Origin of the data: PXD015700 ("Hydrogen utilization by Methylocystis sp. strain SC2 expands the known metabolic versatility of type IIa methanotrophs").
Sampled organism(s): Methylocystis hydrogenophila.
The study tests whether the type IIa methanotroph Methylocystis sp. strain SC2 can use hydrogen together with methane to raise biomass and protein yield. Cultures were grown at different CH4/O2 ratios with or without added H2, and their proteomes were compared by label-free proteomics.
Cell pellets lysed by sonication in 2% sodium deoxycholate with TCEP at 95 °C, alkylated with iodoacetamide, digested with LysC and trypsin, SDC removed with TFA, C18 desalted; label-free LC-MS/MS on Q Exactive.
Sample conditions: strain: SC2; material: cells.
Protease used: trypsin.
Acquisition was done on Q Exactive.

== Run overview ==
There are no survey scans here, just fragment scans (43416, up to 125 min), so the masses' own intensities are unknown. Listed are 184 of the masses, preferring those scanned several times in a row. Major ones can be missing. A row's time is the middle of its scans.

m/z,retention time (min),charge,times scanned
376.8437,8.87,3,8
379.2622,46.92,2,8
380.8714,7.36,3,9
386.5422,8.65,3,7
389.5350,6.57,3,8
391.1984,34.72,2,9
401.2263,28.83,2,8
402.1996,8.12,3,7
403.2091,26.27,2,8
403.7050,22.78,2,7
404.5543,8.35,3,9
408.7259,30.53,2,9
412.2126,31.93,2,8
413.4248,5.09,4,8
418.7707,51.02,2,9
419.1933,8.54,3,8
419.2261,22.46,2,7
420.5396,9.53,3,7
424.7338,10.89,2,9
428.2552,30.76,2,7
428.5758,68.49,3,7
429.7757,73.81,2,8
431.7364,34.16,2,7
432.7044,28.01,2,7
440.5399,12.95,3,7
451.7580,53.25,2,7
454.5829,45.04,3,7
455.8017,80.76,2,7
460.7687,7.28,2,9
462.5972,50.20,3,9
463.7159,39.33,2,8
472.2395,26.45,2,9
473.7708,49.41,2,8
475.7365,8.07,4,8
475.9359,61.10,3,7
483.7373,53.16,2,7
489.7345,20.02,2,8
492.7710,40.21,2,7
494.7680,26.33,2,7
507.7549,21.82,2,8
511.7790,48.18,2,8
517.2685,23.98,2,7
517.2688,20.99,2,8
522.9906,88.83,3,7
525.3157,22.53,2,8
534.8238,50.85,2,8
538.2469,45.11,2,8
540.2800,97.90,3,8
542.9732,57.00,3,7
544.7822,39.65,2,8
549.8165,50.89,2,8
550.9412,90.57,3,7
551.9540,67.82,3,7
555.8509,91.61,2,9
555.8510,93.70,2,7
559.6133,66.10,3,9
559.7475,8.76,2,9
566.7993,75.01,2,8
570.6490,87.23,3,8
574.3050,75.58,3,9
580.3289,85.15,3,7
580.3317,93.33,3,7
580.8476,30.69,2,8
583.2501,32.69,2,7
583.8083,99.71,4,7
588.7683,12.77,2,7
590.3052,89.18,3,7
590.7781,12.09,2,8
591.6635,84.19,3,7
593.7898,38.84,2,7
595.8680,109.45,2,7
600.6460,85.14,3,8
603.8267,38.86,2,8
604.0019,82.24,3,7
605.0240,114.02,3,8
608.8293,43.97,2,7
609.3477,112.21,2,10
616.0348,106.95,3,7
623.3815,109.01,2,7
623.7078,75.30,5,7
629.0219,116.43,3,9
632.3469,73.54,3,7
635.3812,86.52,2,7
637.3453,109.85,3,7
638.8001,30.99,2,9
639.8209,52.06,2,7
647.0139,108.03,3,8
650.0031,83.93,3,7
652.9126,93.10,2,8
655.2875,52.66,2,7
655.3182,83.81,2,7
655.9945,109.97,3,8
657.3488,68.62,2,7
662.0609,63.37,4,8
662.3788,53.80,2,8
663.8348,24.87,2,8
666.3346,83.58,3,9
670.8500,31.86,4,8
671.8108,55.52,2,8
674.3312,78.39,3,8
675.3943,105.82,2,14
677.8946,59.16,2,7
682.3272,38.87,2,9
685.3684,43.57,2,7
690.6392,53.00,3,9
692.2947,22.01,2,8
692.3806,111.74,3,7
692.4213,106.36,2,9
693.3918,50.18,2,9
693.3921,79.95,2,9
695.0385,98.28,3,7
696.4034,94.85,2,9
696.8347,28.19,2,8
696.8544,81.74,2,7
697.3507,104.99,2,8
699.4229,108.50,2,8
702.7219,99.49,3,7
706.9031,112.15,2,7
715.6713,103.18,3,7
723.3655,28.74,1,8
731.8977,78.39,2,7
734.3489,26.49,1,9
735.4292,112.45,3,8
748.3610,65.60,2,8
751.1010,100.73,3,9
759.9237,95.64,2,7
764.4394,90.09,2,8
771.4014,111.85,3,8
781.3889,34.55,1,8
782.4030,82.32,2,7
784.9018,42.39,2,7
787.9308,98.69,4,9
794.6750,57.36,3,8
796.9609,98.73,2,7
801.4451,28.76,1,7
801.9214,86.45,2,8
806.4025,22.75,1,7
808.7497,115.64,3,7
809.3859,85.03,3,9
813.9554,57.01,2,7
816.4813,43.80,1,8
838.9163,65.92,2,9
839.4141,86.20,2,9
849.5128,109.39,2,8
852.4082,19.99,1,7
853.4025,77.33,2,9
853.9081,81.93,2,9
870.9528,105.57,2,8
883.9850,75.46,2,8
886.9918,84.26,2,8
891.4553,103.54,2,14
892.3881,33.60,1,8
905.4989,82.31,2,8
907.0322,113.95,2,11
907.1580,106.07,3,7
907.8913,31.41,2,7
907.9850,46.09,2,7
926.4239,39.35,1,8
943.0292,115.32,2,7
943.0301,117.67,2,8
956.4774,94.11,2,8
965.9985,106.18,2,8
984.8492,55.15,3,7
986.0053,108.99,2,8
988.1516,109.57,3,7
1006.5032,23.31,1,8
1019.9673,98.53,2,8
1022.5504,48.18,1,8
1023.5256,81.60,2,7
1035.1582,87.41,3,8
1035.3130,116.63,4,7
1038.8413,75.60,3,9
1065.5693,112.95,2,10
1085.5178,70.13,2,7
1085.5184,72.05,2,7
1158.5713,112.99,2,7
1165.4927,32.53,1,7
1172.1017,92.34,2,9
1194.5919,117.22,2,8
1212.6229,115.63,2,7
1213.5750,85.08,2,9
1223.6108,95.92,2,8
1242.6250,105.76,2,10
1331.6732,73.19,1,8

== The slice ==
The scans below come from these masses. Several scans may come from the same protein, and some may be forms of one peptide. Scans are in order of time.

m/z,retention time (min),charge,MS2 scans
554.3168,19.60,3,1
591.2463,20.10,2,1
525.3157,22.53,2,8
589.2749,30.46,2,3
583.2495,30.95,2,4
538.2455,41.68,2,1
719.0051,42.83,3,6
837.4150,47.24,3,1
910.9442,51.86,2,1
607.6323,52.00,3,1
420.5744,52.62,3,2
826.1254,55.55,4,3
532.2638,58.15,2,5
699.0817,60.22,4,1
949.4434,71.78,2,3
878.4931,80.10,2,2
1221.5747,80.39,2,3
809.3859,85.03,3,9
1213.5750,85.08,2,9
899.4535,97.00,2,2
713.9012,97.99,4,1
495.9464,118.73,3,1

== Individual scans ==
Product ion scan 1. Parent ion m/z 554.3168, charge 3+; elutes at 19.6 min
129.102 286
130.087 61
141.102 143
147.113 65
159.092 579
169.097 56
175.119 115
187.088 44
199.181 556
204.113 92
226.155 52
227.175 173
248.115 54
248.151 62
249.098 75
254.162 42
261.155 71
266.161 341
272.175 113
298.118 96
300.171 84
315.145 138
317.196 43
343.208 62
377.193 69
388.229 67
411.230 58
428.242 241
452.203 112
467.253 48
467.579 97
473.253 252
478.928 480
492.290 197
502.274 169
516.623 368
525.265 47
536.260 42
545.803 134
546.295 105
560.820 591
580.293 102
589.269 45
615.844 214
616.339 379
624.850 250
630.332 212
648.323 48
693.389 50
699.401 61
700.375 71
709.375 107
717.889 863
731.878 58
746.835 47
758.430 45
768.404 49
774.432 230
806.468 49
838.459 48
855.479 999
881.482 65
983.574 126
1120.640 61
ID: ILWQHKPKQNAAAR
Match confidence: almost certain, 99%
Source protein: PQQ-dependent dehydrogenase, methanol/ethanol family (EHO51_16425, A0A3G8M8T1, Methylocystis rosea)
Annotation:
mz,ion
159.092,imm. W
175.119,y1
199.181,a2
226.155,internal KP
227.175,b2
266.161,internal HK
272.175,internal LW-CO
300.171,internal LW
315.145,internal WQ
317.196,y3
388.229,y4
428.242,y8 2+
452.203,internal WQH
478.928,y12 3+
492.290,y9 2+
502.274,y5
516.623,y13 3+
560.820,y10 2+
616.339,y11-NH3 2+
624.850,y11 2+
630.332,y6
709.375,y12-NH3 2+
717.889,y12 2+
758.430,y7
774.432,y13 2+
806.468,b6
838.459,y8-NH3
855.479,y8
983.574,y9
1120.640,y10

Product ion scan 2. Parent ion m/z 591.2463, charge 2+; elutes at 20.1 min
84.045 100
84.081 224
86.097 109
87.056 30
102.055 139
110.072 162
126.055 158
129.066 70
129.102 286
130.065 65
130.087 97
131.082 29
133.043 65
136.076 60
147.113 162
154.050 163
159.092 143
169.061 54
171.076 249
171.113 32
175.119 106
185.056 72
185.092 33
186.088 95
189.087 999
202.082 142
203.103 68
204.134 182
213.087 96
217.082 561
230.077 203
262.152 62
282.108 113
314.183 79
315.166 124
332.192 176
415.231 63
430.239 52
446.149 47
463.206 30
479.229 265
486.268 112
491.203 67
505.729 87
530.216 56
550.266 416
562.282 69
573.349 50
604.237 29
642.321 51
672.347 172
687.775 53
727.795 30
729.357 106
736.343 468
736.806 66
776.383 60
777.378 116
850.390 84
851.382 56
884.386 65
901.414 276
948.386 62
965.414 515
ID: SEDNWAM(+15.99)QGK
Match confidence: almost certain, 99%
Source protein: PQQ-dependent dehydrogenase, methanol/ethanol family (EHO51_16425, A0A3G8M8T1, Methylocystis rosea)
Annotation:
mz,ion
84.045,imm. E-H2O
84.081,imm. K-NH3
87.056,imm. N
102.055,imm. E
129.102,y1-H2O
130.087,y1-NH3
147.113,y1
159.092,imm. W
186.088,internal QG
189.087,a2
202.082,internal DN-CO
204.134,y2
217.082,b2
230.077,internal DN
314.183,y3-H2O
315.166,y3-NH3
332.192,y3
415.231,y4-CH4SO
446.149,b4
479.229,y4
486.268,y5-CH4SO
550.266,y5
672.347,y6-CH4SO
736.343,y6
850.390,y7
901.414,y8-CH4SO
948.386,y8-NH3
965.414,y8

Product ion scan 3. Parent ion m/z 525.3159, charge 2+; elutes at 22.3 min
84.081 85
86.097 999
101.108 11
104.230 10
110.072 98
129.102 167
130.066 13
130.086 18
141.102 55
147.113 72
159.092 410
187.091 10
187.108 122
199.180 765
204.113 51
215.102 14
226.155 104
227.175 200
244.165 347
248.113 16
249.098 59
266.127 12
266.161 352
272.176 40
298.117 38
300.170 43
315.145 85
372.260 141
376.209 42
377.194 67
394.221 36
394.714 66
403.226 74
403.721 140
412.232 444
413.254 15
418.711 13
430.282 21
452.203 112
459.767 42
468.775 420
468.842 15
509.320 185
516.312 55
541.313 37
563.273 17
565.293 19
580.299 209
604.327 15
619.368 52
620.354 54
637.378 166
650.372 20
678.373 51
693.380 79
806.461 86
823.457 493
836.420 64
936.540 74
Relative to scan 1, the neutral mass is about 611.31 Da lighter. Recurring here: that scan's b2 and b6. Moved by the same mass, divided by the ion's charge: scan 1's y8 to 244.165 (y2 here), y9 to 372.260 (y3 here), y10 to 509.320 (y4 here), y12 2+ to 412.232 (y6 2+ here), y13 2+ to 468.775 (y7 2+ here).
ID: ILWQHKPK
Match confidence: almost certain, 99%
Source protein: PQQ-dependent dehydrogenase, methanol/ethanol family (EHO51_16425, A0A3G8M8T1, Methylocystis rosea)
Annotation:
mz,ion
84.081,imm. K-NH3
86.097,imm. L/I
101.108,imm. K
110.072,imm. H
129.102,y1-H2O
130.086,y1-NH3
147.113,y1
159.092,imm. W
199.180,a2
226.155,y2-H2O
227.175,b2
244.165,y2
266.127,internal QH
266.161,internal HK
272.176,internal LW-CO
300.170,internal LW
315.145,internal WQ
372.260,y3
394.221,internal QHK
403.721,y6-NH3 2+
412.232,y6 2+
413.254,b3
452.203,internal WQH
468.775,y7 2+
509.320,y4
516.312,prec-H2O 2+
541.313,b4
580.299,internal WQHK
620.354,y5-NH3
637.378,y5
650.372,a5
678.373,b5
806.461,b6
823.457,y6
936.540,y7

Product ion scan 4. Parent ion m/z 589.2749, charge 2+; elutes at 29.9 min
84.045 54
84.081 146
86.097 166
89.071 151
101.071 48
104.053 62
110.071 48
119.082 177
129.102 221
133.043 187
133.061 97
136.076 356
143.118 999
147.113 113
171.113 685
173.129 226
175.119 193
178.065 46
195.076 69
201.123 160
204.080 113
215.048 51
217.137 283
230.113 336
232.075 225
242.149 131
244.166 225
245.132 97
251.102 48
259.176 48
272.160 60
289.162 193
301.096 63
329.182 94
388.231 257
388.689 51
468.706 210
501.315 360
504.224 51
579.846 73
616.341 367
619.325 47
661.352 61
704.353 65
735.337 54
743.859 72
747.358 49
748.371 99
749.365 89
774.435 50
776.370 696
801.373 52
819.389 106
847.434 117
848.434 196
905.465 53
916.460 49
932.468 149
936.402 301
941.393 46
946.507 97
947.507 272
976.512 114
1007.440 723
ID: AVAC(+57.02)C(+57.02)DIVNR
Match confidence: almost certain, 99%
Source protein: PQQ-dependent dehydrogenase, methanol/ethanol family (EHO51_16425, A0A3G8M8T1, Methylocystis rosea)
Annotation:
mz,ion
86.097,imm. L/I
133.043,imm. C(cam)
143.118,a2
171.113,b2
175.119,y1
204.080,internal AC(+57.02)-CO
232.075,internal AC(+57.02)
242.149,b3
289.162,y2
388.231,y3
388.689,y6 2+
468.706,y7 2+
501.315,y4
504.224,y8 2+
616.341,y5
776.370,y6
936.402,y7
1007.440,y8

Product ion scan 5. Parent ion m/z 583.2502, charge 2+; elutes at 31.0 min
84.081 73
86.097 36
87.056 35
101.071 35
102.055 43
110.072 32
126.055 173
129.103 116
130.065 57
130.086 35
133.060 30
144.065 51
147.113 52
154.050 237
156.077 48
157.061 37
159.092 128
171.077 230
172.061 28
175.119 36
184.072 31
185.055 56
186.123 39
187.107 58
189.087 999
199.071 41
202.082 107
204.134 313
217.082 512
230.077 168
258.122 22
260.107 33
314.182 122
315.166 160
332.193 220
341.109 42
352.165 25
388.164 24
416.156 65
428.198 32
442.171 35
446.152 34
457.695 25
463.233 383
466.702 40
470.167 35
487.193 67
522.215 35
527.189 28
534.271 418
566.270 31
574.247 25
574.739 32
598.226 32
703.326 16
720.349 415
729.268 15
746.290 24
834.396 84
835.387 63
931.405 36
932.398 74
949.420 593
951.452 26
Against scan 2, this peptide measures about 15.99 Da lighter. The peaks in common include that scan's b2, b4, y1, y2 and y3. Shifted by that mass: that scan's y4 to 463.233, y5 to 534.271, y6 to 720.349, y7 to 834.396, y8 to 949.420.
ID: SEDNWAMQGK
Match confidence: almost certain, 99%
Source protein: PQQ-dependent dehydrogenase, methanol/ethanol family (EHO51_16425, A0A3G8M8T1, Methylocystis rosea)
Annotation:
mz,ion
84.081,imm. K-NH3
87.056,imm. N
101.071,imm. Q
102.055,imm. E
129.103,y1-H2O
130.086,y1-NH3
147.113,y1
159.092,imm. W
186.123,y2-H2O
187.107,y2-NH3
189.087,a2
199.071,b2-H2O
202.082,internal DN-CO
204.134,y2
217.082,b2
230.077,internal DN
258.122,internal WA
260.107,internal MQ
314.182,y3-H2O
315.166,y3-NH3
332.193,y3
352.165,y6-NH3 2+
388.164,internal AMQG
416.156,internal DNW
446.152,b4
463.233,y4
466.702,y8-NH3 2+
487.193,internal DNWA
534.271,y5
574.247,prec-H2O 2+
574.739,prec-NH3 2+
703.326,y6-NH3
720.349,y6
834.396,y7
931.405,y8-H2O
932.398,y8-NH3
949.420,y8

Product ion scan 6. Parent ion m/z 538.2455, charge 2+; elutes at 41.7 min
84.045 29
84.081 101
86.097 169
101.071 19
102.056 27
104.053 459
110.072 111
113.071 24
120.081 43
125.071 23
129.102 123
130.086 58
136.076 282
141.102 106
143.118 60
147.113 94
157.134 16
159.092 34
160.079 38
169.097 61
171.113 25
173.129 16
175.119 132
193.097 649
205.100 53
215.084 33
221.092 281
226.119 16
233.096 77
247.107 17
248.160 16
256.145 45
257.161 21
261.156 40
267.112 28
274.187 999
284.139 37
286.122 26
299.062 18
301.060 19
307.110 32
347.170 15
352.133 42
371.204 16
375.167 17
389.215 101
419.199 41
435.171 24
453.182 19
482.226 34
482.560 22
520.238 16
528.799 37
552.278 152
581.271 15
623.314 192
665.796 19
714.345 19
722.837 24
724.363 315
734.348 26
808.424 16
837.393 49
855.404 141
ID: GYMTAYDVR
Match confidence: almost certain, 99%
Source protein: PQQ-dependent dehydrogenase, methanol/ethanol family (EHO51_16425, A0A3G8M8T1, Methylocystis rosea)
Annotation:
mz,ion
104.053,imm. M
136.076,imm. Y
175.119,y1
193.097,a2
205.100,internal MT-CO
215.084,internal MT-H2O
221.092,b2
233.096,internal MT
257.161,y2-NH3
274.187,y2
352.133,b3
371.204,y3-H2O
389.215,y3
419.199,y7-H2O 2+
435.171,b4-H2O
453.182,b4
552.278,y4
623.314,y5
724.363,y6
837.393,y7-H2O
855.404,y7

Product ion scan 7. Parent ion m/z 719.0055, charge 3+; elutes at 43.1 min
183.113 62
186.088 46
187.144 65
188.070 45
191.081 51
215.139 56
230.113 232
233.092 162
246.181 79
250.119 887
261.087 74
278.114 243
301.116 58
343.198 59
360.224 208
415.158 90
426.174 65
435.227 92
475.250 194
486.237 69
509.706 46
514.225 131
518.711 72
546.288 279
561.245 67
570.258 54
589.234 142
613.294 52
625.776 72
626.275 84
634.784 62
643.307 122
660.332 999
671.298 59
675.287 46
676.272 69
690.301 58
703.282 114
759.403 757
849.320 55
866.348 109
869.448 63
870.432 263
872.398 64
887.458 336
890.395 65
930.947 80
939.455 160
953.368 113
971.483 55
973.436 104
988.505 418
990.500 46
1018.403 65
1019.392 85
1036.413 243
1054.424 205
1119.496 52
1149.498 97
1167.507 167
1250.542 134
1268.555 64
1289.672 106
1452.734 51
ID: NYSSNHYSTLTQVNADNVK
Match confidence: almost certain, 99%
Source protein: PQQ-dependent dehydrogenase, methanol/ethanol family (EHO51_16425, A0A3G8M8T1, Methylocystis rosea)
Annotation:
mz,ion
186.088,internal NA
187.144,internal TL-CO
215.139,internal TL
230.113,internal TQ
246.181,y2
250.119,a2
261.087,b2-NH3
278.114,b2
301.116,internal NAD
343.198,y3-NH3
360.224,y3
415.158,internal NADN
426.174,internal SSNH
435.227,y8-H2O 2+
475.250,y4
518.711,b9-H2O 2+
546.288,y5
625.776,b11-H2O 2+
626.275,b11-H2O 2+ isotope
634.784,b11 2+
643.307,y6-NH3
660.332,y6
675.287,a6
690.301,b12-NH3 2+
703.282,b6
759.403,y7
849.320,b7-NH3
866.348,b7
869.448,y8-H2O
870.432,y8-NH3
887.458,y8
930.947,y17-NH3 2+
939.455,y17 2+
953.368,b8
971.483,y9-NH3
988.505,y9
1036.413,b9-H2O
1054.424,b9
1149.498,b10-H2O
1167.507,b10
1250.542,b11-H2O
1268.555,b11
1289.672,y12
1452.734,y13

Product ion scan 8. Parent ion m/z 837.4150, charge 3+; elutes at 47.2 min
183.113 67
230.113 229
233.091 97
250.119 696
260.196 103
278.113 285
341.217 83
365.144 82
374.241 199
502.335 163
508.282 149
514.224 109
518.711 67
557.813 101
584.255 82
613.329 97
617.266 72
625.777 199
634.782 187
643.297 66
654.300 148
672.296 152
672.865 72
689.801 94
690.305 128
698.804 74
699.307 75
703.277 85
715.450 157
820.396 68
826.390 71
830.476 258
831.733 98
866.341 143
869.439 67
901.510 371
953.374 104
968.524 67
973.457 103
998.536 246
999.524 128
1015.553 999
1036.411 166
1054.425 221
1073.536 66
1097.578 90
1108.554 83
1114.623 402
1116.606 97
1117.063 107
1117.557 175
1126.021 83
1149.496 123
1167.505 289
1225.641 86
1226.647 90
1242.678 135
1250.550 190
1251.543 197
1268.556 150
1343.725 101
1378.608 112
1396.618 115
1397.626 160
Compared with scan 7, this peptide measures about 355.23 Da heavier. Shared peaks include that scan's b2, b6, b7, b8, b9, b10, b11 and b11 2+. Moved by the same mass: that scan's y3 to 715.450 (y6 here), y4 to 830.476 (y7 here), y5 to 901.510 (y8 here), y6 to 1015.553 (y9 here), y7 to 1114.623 (y10 here).
ID: NYSSNHYSTLTQVNADNVKNLK
Match confidence: almost certain, 99%
Source protein: PQQ-dependent dehydrogenase, methanol/ethanol family (EHO51_16425, A0A3G8M8T1, Methylocystis rosea)
Annotation:
mz,ion
230.113,internal TQ
250.119,a2
260.196,y2
278.113,b2
365.144,b3
374.241,y3
502.335,y4
508.282,y9 2+
518.711,b9-H2O 2+
557.813,y10 2+
584.255,b10 2+
613.329,y11-NH3 2+
625.777,b11-H2O 2+
634.782,b11 2+
689.801,b12-H2O 2+
690.305,b12-NH3 2+
698.804,b12 2+
699.307,b12 2+ isotope
703.277,b6
715.450,y6
830.476,y7
831.733,prec-NH3 3+
866.341,b7
901.510,y8
953.374,b8
998.536,y9-NH3
1015.553,y9
1036.411,b9-H2O
1054.425,b9
1073.536,y19 2+
1108.554,y20-NH3 2+
1114.623,y10
1117.063,y20 2+
1117.557,y20 2+ isotope
1126.021,b20 2+
1149.496,b10-H2O
1167.505,b10
1225.641,y11-NH3
1226.647,y11-NH3 isotope
1242.678,y11
1250.550,b11-H2O
1251.543,b11-NH3
1268.556,b11
1343.725,y12
1378.608,b12-H2O
1396.618,b12
1397.626,b12 isotope

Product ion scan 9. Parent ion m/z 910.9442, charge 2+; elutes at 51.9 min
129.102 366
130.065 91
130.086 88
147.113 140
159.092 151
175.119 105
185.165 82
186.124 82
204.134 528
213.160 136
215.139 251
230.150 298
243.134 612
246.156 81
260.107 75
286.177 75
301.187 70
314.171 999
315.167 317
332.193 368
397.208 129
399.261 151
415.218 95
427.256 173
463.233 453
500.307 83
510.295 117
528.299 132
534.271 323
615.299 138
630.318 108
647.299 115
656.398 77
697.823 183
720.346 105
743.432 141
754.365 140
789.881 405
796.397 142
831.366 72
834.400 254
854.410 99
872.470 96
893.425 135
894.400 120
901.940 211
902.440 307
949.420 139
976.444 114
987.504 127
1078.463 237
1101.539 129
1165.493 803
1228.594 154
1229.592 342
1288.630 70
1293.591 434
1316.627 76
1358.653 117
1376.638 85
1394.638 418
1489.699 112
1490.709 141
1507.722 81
Against scan 5, the neutral mass is about 655.39 Da heavier. Recurring here: scan 5's y1, y2, y3, y4, y5, y6, y7 and y8. Moved by the same mass: scan 5's b2 to 872.470 (b8 here), b4 to 1101.539 (b10 here).
ID: LEALTKSEDNWAMQGK
Match confidence: almost certain, 99%
Source protein: PQQ-dependent dehydrogenase, methanol/ethanol family (EHO51_16425, A0A3G8M8T1, Methylocystis rosea)
Annotation:
mz,ion
129.102,y1-H2O
130.086,y1-NH3
147.113,y1
159.092,imm. W
186.124,y2-H2O
204.134,y2
215.139,a2
230.150,internal TK
243.134,b2
260.107,internal MQ
286.177,a3
314.171,b3
315.167,y3-NH3
332.193,y3
399.261,a4
415.218,internal EALT
427.256,b4
463.233,y4
500.307,a5
510.295,b5-H2O
528.299,b5
534.271,y5
647.299,y11 2+
656.398,b6
697.823,y12 2+
720.346,y6
743.432,b7
754.365,y13 2+
789.881,y14 2+
834.400,y7
854.410,y15 2+
872.470,b8
901.940,prec-H2O 2+
902.440,prec-NH3 2+
949.420,y8
987.504,b9
1078.463,y9
1101.539,b10
1165.493,y10
1293.591,y11
1358.653,b12
1376.638,y12-H2O
1394.638,y12
1489.699,b13
1490.709,b13 isotope
1507.722,y13

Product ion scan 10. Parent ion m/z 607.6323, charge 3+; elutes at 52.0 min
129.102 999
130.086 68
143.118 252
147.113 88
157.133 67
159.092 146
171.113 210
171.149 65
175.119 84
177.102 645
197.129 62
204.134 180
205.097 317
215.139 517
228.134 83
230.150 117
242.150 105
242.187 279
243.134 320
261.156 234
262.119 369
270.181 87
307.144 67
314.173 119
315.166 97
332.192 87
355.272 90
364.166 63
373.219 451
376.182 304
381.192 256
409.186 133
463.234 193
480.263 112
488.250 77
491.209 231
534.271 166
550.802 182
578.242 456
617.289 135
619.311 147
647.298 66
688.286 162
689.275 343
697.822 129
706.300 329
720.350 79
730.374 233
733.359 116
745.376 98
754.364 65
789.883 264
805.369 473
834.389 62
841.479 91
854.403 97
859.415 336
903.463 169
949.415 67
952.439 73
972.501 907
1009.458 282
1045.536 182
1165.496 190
The same neutral mass as scan 9, at another charge and at about the same time. Recurring here: scan 9's y7, y8, y10, y11 2+, y12 2+, y13 2+, y14 2+ and y15 2+.
ID: LEALTKSEDNWAMQGK
Match confidence: almost certain, 99%
Source protein: PQQ-dependent dehydrogenase, methanol/ethanol family (EHO51_16425, A0A3G8M8T1, Methylocystis rosea)
Annotation:
mz,ion
129.102,y1-H2O
130.086,y1-NH3
147.113,y1
159.092,imm. W
204.134,y2
215.139,a2
243.134,b2
314.173,b3
315.166,y3-NH3
332.192,y3
409.186,y7-NH3 2+
463.234,y4
534.271,y5
647.298,y11 2+
697.822,y12 2+
720.350,y6
754.364,y13 2+
789.883,y14 2+
834.389,y7
854.403,y15 2+
949.415,y8
1165.496,y10
Likely co-fragmented peptide: AVAAGLNPM(+15.99)DLK, charge 2, m/z 608.32; its peaks: b2 171.113, b3 242.150, y5 619.311, y6 733.359, y8 903.463, y10 1045.536

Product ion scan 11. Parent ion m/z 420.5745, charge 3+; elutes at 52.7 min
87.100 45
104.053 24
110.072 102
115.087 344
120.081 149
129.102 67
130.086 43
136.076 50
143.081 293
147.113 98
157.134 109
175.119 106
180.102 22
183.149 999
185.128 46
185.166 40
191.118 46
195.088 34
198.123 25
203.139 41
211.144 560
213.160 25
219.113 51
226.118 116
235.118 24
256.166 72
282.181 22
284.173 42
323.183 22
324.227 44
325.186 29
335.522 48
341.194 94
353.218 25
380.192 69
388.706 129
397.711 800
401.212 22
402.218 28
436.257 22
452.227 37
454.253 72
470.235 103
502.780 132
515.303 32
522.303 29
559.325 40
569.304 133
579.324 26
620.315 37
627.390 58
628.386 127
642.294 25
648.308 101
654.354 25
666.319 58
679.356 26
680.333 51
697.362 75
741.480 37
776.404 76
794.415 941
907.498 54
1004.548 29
ID: no peptide assigned

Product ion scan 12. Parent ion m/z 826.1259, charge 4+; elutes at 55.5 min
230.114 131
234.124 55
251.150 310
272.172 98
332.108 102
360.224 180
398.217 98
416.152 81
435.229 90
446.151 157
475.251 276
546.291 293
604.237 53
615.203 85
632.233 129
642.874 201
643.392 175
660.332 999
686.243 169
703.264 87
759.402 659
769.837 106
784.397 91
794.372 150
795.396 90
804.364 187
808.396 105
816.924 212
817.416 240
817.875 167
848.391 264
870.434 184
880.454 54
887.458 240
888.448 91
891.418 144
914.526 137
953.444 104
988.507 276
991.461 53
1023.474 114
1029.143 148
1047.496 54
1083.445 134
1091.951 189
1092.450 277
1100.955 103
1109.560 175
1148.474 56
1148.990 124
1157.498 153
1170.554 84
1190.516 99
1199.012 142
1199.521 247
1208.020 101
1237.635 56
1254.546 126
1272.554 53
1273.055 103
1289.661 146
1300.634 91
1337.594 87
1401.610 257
Compared with scan 7, this peptide measures about 1146.48 Da heavier. Shared peaks include that scan's y3, y4, y5, y6, y7, y8, y9 and y12. Moved by the same mass, divided by the ion's charge: scan 7's b11 2+ to 1208.020 (b21 2+ here).
ID: SEDNWAMQGKNYSSNHYSTLTQVNADNVK
Match confidence: almost certain, 99%
Source protein: PQQ-dependent dehydrogenase, methanol/ethanol family (EHO51_16425, A0A3G8M8T1, Methylocystis rosea)
Annotation:
mz,ion
230.114,internal TQ
332.108,b3
360.224,y3
435.229,y8-H2O 2+
446.151,b4
475.251,y4
546.291,y5
604.237,a5
615.203,b5-NH3
632.233,b5
660.332,y6
686.243,b6-NH3
703.264,b6
759.402,y7
795.396,y14 2+
804.364,y28 4+
870.434,y8-NH3
887.458,y8
988.507,y9
1029.143,y27 3+
1091.951,b19-H2O 2+
1092.450,b19-NH3 2+
1100.955,b19 2+
1148.990,b20-NH3 2+
1157.498,b20 2+
1170.554,y21 2+
1199.012,b21-H2O 2+
1199.521,b21-NH3 2+
1208.020,b21 2+
1289.661,y12

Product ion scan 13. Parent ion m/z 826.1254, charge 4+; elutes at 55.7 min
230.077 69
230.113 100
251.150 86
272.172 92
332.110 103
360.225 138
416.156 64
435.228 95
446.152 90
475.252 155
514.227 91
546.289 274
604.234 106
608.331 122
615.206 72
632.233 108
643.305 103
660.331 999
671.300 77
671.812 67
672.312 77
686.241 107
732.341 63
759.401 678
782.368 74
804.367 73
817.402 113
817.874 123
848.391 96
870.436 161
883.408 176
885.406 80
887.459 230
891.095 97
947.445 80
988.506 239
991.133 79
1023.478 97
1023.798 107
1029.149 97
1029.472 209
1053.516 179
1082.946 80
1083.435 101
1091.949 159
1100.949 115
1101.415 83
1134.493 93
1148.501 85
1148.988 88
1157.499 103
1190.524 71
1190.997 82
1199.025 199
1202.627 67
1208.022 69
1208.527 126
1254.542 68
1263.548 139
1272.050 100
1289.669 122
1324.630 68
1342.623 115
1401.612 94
Same precursor as scan 12 and at about the same time. The peaks in common include that scan's y5, y6, y7, y8, y9, y12, y27 3+ and y28 4+.
ID: SEDNWAMQGKNYSSNHYSTLTQVNADNVK
Match confidence: almost certain, 99%
Source protein: PQQ-dependent dehydrogenase, methanol/ethanol family (EHO51_16425, A0A3G8M8T1, Methylocystis rosea)
Annotation:
mz,ion
230.077,internal DN
230.113,internal TQ
332.110,b3
360.225,y3
416.156,internal DNW
435.228,y8-H2O 2+
446.152,b4
475.252,y4
546.289,y5
604.234,a5
615.206,b5-NH3
632.233,b5
643.305,y6-NH3
660.331,y6
686.241,b6-NH3
759.401,y7
804.367,y28 4+
870.436,y8-NH3
887.459,y8
988.506,y9
1029.149,y27 3+
1091.949,b19-H2O 2+
1100.949,b19 2+
1148.501,b20-H2O 2+
1148.988,b20-NH3 2+
1157.499,b20 2+
1199.025,b21-H2O 2+
1208.022,b21 2+
1208.527,b21 2+ isotope
1263.548,b22-NH3 2+
1272.050,b22 2+
1289.669,y12

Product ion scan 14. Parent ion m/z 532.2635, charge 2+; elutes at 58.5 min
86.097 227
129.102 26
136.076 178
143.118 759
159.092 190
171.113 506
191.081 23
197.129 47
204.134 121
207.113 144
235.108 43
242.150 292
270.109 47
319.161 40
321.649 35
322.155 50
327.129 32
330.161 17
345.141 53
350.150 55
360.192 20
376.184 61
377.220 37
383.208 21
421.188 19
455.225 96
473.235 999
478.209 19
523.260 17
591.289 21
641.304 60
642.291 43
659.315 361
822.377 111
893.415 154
ID: GLAYWPGDGK
Match confidence: almost certain, 99%
Source protein: PQQ-dependent dehydrogenase, methanol/ethanol family (EHO51_16425, A0A3G8M8T1, Methylocystis rosea)
Annotation:
mz,ion
86.097,imm. L/I
129.102,y1-H2O
136.076,imm. Y
143.118,a2
159.092,imm. W
171.113,b2
204.134,y2
207.113,internal AY-CO
235.108,internal AY
242.150,b3
270.109,internal PGD
319.161,y3
321.649,y6-NH3 2+
322.155,internal YW-CO
327.129,internal PGDG
330.161,y6 2+
350.150,internal YW
376.184,y4
421.188,internal AYW
455.225,y5-H2O
473.235,y5
523.260,prec-H2O 2+
591.289,b5
641.304,y6-H2O
642.291,y6-NH3
659.315,y6
822.377,y7
893.415,y8

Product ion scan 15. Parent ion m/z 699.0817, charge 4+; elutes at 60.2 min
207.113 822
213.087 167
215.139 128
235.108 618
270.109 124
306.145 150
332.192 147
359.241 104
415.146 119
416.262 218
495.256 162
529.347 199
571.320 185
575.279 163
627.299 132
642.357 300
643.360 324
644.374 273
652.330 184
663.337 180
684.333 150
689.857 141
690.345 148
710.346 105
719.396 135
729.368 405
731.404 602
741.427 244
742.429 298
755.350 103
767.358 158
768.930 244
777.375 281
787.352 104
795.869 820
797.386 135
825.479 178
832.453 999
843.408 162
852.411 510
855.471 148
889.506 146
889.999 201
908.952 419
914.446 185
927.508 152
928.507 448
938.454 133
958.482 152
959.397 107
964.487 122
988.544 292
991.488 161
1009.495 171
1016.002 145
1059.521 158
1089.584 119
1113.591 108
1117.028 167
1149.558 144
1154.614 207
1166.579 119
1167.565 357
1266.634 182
ID: AYATGPDSDVLIGDDFNKANPHYGQK
Match confidence: almost certain, 99%
Source protein: PQQ-dependent dehydrogenase, methanol/ethanol family (EHO51_16425, A0A3G8M8T1, Methylocystis rosea)
Annotation:
mz,ion
207.113,a2
235.108,b2
270.109,internal GPD
306.145,b3
332.192,y3
415.146,internal PDSD
495.256,y4
627.299,internal PDSDVL
652.330,y11 2+
729.368,y6
767.358,y13 2+
777.375,y21 3+
787.352,y14-NH3 2+
795.869,y14 2+
843.408,y7
852.411,y15 2+
908.952,y16 2+
914.446,y8
958.482,y17 2+
1016.002,y18 2+
1059.521,y19 2+
1117.028,y20 2+

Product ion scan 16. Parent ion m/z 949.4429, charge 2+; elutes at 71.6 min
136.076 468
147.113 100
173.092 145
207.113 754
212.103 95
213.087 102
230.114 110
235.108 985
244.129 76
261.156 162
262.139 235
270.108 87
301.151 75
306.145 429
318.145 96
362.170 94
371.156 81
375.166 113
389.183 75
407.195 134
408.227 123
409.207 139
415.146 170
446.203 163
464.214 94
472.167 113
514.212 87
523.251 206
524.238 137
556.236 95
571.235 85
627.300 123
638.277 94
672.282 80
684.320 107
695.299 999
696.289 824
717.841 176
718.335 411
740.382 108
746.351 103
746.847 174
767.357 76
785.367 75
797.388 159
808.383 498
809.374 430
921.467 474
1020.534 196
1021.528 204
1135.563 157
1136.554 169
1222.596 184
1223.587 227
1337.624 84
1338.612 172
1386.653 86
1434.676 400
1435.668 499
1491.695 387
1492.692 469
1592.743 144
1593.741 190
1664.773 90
ID: AYATGPDSDVLIGDDFNK
Match confidence: almost certain, 99%
Source protein: PQQ-dependent dehydrogenase, methanol/ethanol family (EHO51_16425, A0A3G8M8T1, Methylocystis rosea)
Annotation:
mz,ion
136.076,imm. Y
147.113,y1
173.092,internal AT
207.113,a2
212.103,internal ATG-H2O
213.087,internal PD
230.114,internal ATG
235.108,b2
244.129,y2-NH3
261.156,y2
270.108,internal GPD
306.145,b3
371.156,internal TGPD
389.183,b4-H2O
407.195,b4
408.227,y3
415.146,internal PDSD
446.203,b5-H2O
464.214,b5
514.212,internal PDSDV
523.251,y4
627.300,internal PDSDVL
638.277,y5
695.299,y6
717.841,y13 2+
746.351,y14 2+
746.847,y14 2+ isotope
808.383,y7
921.467,y8
1020.534,y9
1135.563,y10
1222.596,y11
1337.624,y12
1434.676,y13
1435.668,y13 isotope
1491.695,y14
1492.692,y14 isotope
1592.743,y15
1593.741,y15 isotope

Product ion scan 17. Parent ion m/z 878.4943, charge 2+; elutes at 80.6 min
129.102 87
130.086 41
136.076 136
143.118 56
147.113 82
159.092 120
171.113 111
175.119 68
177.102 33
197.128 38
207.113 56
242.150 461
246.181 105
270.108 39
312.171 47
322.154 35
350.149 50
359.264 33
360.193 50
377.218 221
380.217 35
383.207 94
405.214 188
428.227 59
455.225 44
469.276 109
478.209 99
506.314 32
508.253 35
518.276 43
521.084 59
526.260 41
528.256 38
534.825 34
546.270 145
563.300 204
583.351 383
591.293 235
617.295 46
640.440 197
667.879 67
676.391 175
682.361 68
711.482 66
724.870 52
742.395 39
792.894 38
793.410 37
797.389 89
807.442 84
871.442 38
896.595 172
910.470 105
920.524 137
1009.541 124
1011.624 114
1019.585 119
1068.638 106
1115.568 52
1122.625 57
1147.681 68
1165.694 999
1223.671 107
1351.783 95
Against scan 14, the neutral mass is about 692.46 Da heavier. Recurring here: that scan's b2, b3 and b5. Shifted by that mass: scan 14's y2 to 896.595 (y9 here), y3 to 1011.624 (y10 here), y4 to 1068.638 (y11 here), y5 to 1165.694 (y12 here), y6 to 1351.783 (y13 here).
ID: GLAYWPGDGKAPALIVK
Match confidence: almost certain, 99%
Source protein: PQQ-dependent dehydrogenase, methanol/ethanol family (EHO51_16425, A0A3G8M8T1, Methylocystis rosea)
Annotation:
mz,ion
129.102,y1-H2O
130.086,y1-NH3
136.076,imm. Y
143.118,a2
147.113,y1
159.092,imm. W
171.113,b2
242.150,b3
246.181,y2
270.108,internal PGD
322.154,internal YW-CO
350.149,internal YW
359.264,y3
377.218,a4
405.214,b4
455.225,internal PGDGK
506.314,y10 2+
526.260,internal PGDGKA
534.825,y11 2+
563.300,a5
583.351,y12 2+
591.293,b5
640.440,y6
667.879,y13-NH3 2+
676.391,y13 2+
711.482,y7
896.595,y9
1011.624,y10
1068.638,y11
1147.681,y12-H2O
1165.694,y12
1351.783,y13

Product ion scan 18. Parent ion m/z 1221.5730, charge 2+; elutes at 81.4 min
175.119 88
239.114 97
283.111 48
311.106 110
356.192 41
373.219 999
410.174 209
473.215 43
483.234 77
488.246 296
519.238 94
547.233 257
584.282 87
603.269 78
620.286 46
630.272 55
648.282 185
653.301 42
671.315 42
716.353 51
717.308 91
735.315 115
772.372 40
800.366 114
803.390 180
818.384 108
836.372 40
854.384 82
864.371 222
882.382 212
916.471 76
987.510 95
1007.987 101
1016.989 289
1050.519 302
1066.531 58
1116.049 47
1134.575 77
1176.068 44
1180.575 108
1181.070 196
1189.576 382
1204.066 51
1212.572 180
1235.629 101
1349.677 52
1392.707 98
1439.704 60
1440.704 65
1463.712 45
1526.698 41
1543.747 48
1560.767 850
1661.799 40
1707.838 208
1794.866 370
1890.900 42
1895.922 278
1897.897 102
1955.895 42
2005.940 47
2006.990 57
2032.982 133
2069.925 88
ID: M(+15.99)YVHTSFPNNTFALDLSDPTR
Match confidence: almost certain, 99%
Source protein: a variant or close relative of PQQ-dependent dehydrogenase, methanol/ethanol family (EHO51_16425, A0A3G8M8T1, Methylocystis rosea)
Annotation:
mz,ion
175.119,y1
239.114,internal HT
283.111,a2
311.106,b2
356.192,y3-NH3
373.219,y3
410.174,b3
473.215,internal HTSF
483.234,b4-CH4SO
488.246,y4
519.238,a4
547.233,b4
584.282,b5-CH4SO
620.286,a5
630.272,b5-H2O
648.282,b5
671.315,b6-CH4SO
717.308,b6-H2O
735.315,b6
772.372,y14-NH3 2+
803.390,y7
818.384,b7-CH4SO
854.384,a7
864.371,b7-H2O
882.382,b7
916.471,y8
987.510,y9
1007.987,y18-H2O 2+
1016.989,y18 2+
1066.531,y19 2+
1134.575,y10
1189.576,prec-CH4SO 2+
1212.572,prec-H2O 2+
1235.629,y11
1349.677,y12
1463.712,y13
1543.747,y14-NH3
1560.767,y14
1707.838,y15
1794.866,y16
1890.900,b17-CH4SO
1895.922,y17
2005.940,b18-CH4SO
2032.982,y18
2069.925,b18

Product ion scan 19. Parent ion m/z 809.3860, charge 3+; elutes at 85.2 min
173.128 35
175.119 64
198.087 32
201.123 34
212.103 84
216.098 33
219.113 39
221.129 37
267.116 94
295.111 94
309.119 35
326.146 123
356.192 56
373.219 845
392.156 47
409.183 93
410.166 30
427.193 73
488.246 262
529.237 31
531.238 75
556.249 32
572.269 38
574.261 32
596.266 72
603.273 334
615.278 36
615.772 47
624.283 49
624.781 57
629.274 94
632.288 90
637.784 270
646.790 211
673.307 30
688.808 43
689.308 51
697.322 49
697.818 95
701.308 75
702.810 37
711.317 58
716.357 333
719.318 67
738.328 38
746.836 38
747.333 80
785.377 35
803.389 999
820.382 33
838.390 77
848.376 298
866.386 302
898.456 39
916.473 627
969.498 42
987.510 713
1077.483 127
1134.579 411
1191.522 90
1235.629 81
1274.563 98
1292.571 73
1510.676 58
Against scan 18, this peptide measures about 16.00 Da lighter. Shared peaks include that scan's y1, y3, y4, y7, y8, y9, y10 and y11. Shifted by that mass: that scan's b2 to 295.111, b4 to 531.238, b5 to 632.288, b6 to 719.318, b7 to 866.386.
ID: MYVHTSFPNNTFALDLSDPTR
Match confidence: almost certain, 99%
Source protein: a variant or close relative of PQQ-dependent dehydrogenase, methanol/ethanol family (EHO51_16425, A0A3G8M8T1, Methylocystis rosea)
Annotation:
mz,ion
173.128,internal LS-CO
175.119,y1
198.087,internal NT-H2O
201.123,internal LS
212.103,internal PN
216.098,internal NT
219.113,internal FA
267.116,a2
295.111,b2
326.146,internal HTS
356.192,y3-NH3
373.219,y3
427.193,internal PNNT
488.246,y4
531.238,b4
574.261,internal PNNTF
596.266,b10 2+
632.288,b5
637.784,b11-H2O 2+
646.790,b11 2+
701.308,b6-H2O
711.317,b12-H2O 2+
719.318,b6
746.836,b13-H2O 2+
747.333,b13-NH3 2+
785.377,y7-H2O
803.389,y7
838.390,a7
848.376,b7-H2O
866.386,b7
898.456,y8-H2O
916.473,y8
969.498,y9-H2O
987.510,y9
1077.483,b9
1134.579,y10
1191.522,b10
1235.629,y11
1274.563,b11-H2O
1292.571,b11
1510.676,b13

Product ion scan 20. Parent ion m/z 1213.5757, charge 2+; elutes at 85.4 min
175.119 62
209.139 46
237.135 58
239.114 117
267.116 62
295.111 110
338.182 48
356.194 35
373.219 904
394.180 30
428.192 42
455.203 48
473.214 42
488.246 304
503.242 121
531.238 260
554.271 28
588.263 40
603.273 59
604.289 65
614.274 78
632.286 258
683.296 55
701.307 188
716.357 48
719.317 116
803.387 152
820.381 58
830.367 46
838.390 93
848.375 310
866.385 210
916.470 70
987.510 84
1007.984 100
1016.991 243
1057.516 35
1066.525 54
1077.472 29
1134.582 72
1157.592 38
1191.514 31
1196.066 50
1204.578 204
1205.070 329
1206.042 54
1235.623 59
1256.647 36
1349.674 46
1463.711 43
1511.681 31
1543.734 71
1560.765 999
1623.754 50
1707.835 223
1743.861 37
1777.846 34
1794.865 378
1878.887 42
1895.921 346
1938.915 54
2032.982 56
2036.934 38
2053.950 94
The same neutral mass as scan 19, at another charge and at about the same time. Recurring here: scan 19's y1, y3, y4, y7, y8, y9, y10 and y11.
ID: MYVHTSFPNNTFALDLSDPTR
Match confidence: almost certain, 99%
Source protein: a variant or close relative of PQQ-dependent dehydrogenase, methanol/ethanol family (EHO51_16425, A0A3G8M8T1, Methylocystis rosea)
Annotation:
mz,ion
175.119,y1
209.139,internal VH-CO
237.135,internal VH
239.114,internal HT
267.116,a2
295.111,b2
338.182,internal VHT
356.194,y3-NH3
373.219,y3
394.180,b3
473.214,internal HTSF
488.246,y4
503.242,a4
531.238,b4
604.289,a5
614.274,b5-H2O
632.286,b5
701.307,b6-H2O
719.317,b6
803.387,y7
838.390,a7
848.375,b7-H2O
866.385,b7
916.470,y8
987.510,y9
1007.984,y18-H2O 2+
1016.991,y18 2+
1057.516,y19-H2O 2+
1066.525,y19 2+
1077.472,b9
1134.582,y10
1191.514,b10
1204.578,prec-H2O 2+
1205.070,prec-NH3 2+
1235.623,y11
1349.674,y12
1463.711,y13
1543.734,y14-NH3
1560.765,y14
1623.754,b14
1707.835,y15
1777.846,y16-NH3
1794.865,y16
1878.887,y17-NH3
1895.921,y17
1938.915,b17
2032.982,y18
2053.950,b18

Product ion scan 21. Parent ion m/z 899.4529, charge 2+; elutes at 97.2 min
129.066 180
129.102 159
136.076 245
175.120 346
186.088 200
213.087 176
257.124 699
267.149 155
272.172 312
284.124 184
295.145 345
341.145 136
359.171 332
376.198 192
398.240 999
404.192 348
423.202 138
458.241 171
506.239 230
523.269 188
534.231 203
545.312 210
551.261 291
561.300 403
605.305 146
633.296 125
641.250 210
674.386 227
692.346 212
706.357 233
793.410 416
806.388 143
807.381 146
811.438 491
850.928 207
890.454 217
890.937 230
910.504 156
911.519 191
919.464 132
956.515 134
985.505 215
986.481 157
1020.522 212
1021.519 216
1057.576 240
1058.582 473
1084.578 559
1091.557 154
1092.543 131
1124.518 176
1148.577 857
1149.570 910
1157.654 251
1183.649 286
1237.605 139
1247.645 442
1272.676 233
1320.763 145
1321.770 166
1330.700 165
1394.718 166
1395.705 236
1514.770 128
ID: AGQFFVGATLNMYPGPK
Match confidence: highly likely, 95%
Source protein: a variant or close relative of PQQ-dependent dehydrogenase, methanol/ethanol family (EHO51_16425, A0A3G8M8T1, Methylocystis rosea)
Annotation:
mz,ion
129.066,b2
129.102,y1-H2O
136.076,imm. Y
257.124,b3
376.198,a4
398.240,y4
404.192,b4
423.202,internal QFF
523.269,a5
534.231,b5-NH3
551.261,b5
561.300,y5
633.296,b6-NH3
692.346,y6
806.388,y7
890.454,prec-H2O 2+
890.937,prec-NH3 2+
919.464,y8
1020.522,y9
1021.519,y9 isotope
1091.557,y10
1148.577,y11
1149.570,y11 isotope
1237.605,b12
1247.645,y12
1394.718,y13

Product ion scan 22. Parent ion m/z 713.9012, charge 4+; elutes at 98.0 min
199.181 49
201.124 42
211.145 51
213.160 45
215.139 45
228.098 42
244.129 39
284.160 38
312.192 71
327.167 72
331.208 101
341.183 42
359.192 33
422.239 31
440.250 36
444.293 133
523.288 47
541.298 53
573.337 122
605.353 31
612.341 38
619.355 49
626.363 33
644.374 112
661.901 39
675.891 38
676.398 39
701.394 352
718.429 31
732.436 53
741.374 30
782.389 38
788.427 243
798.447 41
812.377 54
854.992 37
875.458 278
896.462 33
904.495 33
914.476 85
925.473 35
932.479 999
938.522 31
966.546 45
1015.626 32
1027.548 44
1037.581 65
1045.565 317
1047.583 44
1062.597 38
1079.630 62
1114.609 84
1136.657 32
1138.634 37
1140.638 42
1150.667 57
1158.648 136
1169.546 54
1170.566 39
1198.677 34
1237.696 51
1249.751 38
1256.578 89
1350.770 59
ID: VGSTLTVAPHIYKDIVLIGSSGAELGVR
Match confidence: highly likely, 90%
Source protein: PQQ-dependent dehydrogenase, methanol/ethanol family (EHO51_16425, A0A3G8M8T1, Methylocystis rosea)
Annotation:
mz,ion
201.124,internal TV
213.160,internal IV
215.139,internal TL
244.129,b3
327.167,b4-H2O
331.208,y3
359.192,internal GSTL
440.250,b5-H2O
444.293,y4
523.288,y11 2+
541.298,b6-H2O
573.337,y5
626.363,y6-H2O
644.374,y6
701.394,y7
788.427,y8
798.447,b15 2+
875.458,y9
914.476,y10-H2O
932.479,y10
1027.548,y11-H2O
1045.565,y11
1062.597,y20 2+
1138.634,y22-H2O 2+
1140.638,b23 2+
1158.648,y12

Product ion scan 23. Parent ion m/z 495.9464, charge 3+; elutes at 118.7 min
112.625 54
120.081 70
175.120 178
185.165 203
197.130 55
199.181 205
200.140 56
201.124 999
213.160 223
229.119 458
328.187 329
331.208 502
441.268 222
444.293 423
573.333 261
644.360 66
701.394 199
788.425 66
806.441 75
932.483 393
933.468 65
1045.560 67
Relative to scan 22, this peptide measures about 1366.76 Da lighter. Shared peaks include scan 22's y3, y4, y5, y6, y7, y8, y10 and y11.
ID: DIVLIGSSGAELGVR
Match confidence: almost certain, 99%
Source protein: PQQ-dependent dehydrogenase, methanol/ethanol family (EHO51_16425, A0A3G8M8T1, Methylocystis rosea)
Annotation:
mz,ion
175.120,y1
185.165,internal IV-CO
201.124,a2
213.160,internal IV
229.119,b2
328.187,b3
331.208,y3
441.268,b4
444.293,y4
573.333,y5
644.360,y6
701.394,y7
788.425,y8
932.483,y10
1045.560,y11

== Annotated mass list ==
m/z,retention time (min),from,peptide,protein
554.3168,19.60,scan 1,ILWQHKPKQNAAAR,"PQQ-dependent dehydrogenase, methanol/ethanol family (A0A3G8M8T1)"
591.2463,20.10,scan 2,SEDNWAM(+15.99)QGK,"PQQ-dependent dehydrogenase, methanol/ethanol family (A0A3G8M8T1)"
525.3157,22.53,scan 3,ILWQHKPK,"PQQ-dependent dehydrogenase, methanol/ethanol family (A0A3G8M8T1)"
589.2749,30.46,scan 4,AVAC(+57.02)C(+57.02)DIVNR,"PQQ-dependent dehydrogenase, methanol/ethanol family (A0A3G8M8T1)"
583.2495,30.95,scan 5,SEDNWAMQGK,"PQQ-dependent dehydrogenase, methanol/ethanol family (A0A3G8M8T1)"
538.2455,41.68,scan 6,GYMTAYDVR,"PQQ-dependent dehydrogenase, methanol/ethanol family (A0A3G8M8T1)"
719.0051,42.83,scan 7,NYSSNHYSTLTQVNADNVK,"PQQ-dependent dehydrogenase, methanol/ethanol family (A0A3G8M8T1)"
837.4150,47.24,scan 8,NYSSNHYSTLTQVNADNVKNLK,"PQQ-dependent dehydrogenase, methanol/ethanol family (A0A3G8M8T1)"
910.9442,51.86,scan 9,LEALTKSEDNWAMQGK,"PQQ-dependent dehydrogenase, methanol/ethanol family (A0A3G8M8T1)"
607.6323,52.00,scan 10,LEALTKSEDNWAMQGK,"PQQ-dependent dehydrogenase, methanol/ethanol family (A0A3G8M8T1)"
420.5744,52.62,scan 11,unlabelled,-
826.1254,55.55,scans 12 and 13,SEDNWAMQGKNYSSNHYSTLTQVNADNVK,"PQQ-dependent dehydrogenase, methanol/ethanol family (A0A3G8M8T1)"
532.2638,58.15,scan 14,GLAYWPGDGK,"PQQ-dependent dehydrogenase, methanol/ethanol family (A0A3G8M8T1)"
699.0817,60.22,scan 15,AYATGPDSDVLIGDDFNKANPHYGQK,"PQQ-dependent dehydrogenase, methanol/ethanol family (A0A3G8M8T1)"
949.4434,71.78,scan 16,AYATGPDSDVLIGDDFNK,"PQQ-dependent dehydrogenase, methanol/ethanol family (A0A3G8M8T1)"
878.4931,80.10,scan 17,GLAYWPGDGKAPALIVK,"PQQ-dependent dehydrogenase, methanol/ethanol family (A0A3G8M8T1)"
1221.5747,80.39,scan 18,M(+15.99)YVHTSFPNNTFALDLSDPTR,"a variant or close relative of PQQ-dependent dehydrogenase, methanol/ethanol family (A0A3G8M8T1)"
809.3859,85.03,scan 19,MYVHTSFPNNTFALDLSDPTR,"a variant or close relative of PQQ-dependent dehydrogenase, methanol/ethanol family (A0A3G8M8T1)"
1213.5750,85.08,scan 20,MYVHTSFPNNTFALDLSDPTR,"a variant or close relative of PQQ-dependent dehydrogenase, methanol/ethanol family (A0A3G8M8T1)"
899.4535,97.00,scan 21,AGQFFVGATLNMYPGPK,"a variant or close relative of PQQ-dependent dehydrogenase, methanol/ethanol family (A0A3G8M8T1)"
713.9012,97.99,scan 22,VGSTLTVAPHIYKDIVLIGSSGAELGVR,"PQQ-dependent dehydrogenase, methanol/ethanol family (A0A3G8M8T1)"
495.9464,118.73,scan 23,DIVLIGSSGAELGVR,"PQQ-dependent dehydrogenase, methanol/ethanol family (A0A3G8M8T1)"

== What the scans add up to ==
- Scans 1, 2, 3, 4, 5, 6, 7, 8, 9, 10, 12, 13, 14, 15, 16, 17, 18, 19, 20, 21, 22 and 23: 17 peptides of PQQ-dependent dehydrogenase, methanol/ethanol family (EHO51_16425, A0A3G8M8T1, Methylocystis rosea) or of its close relatives.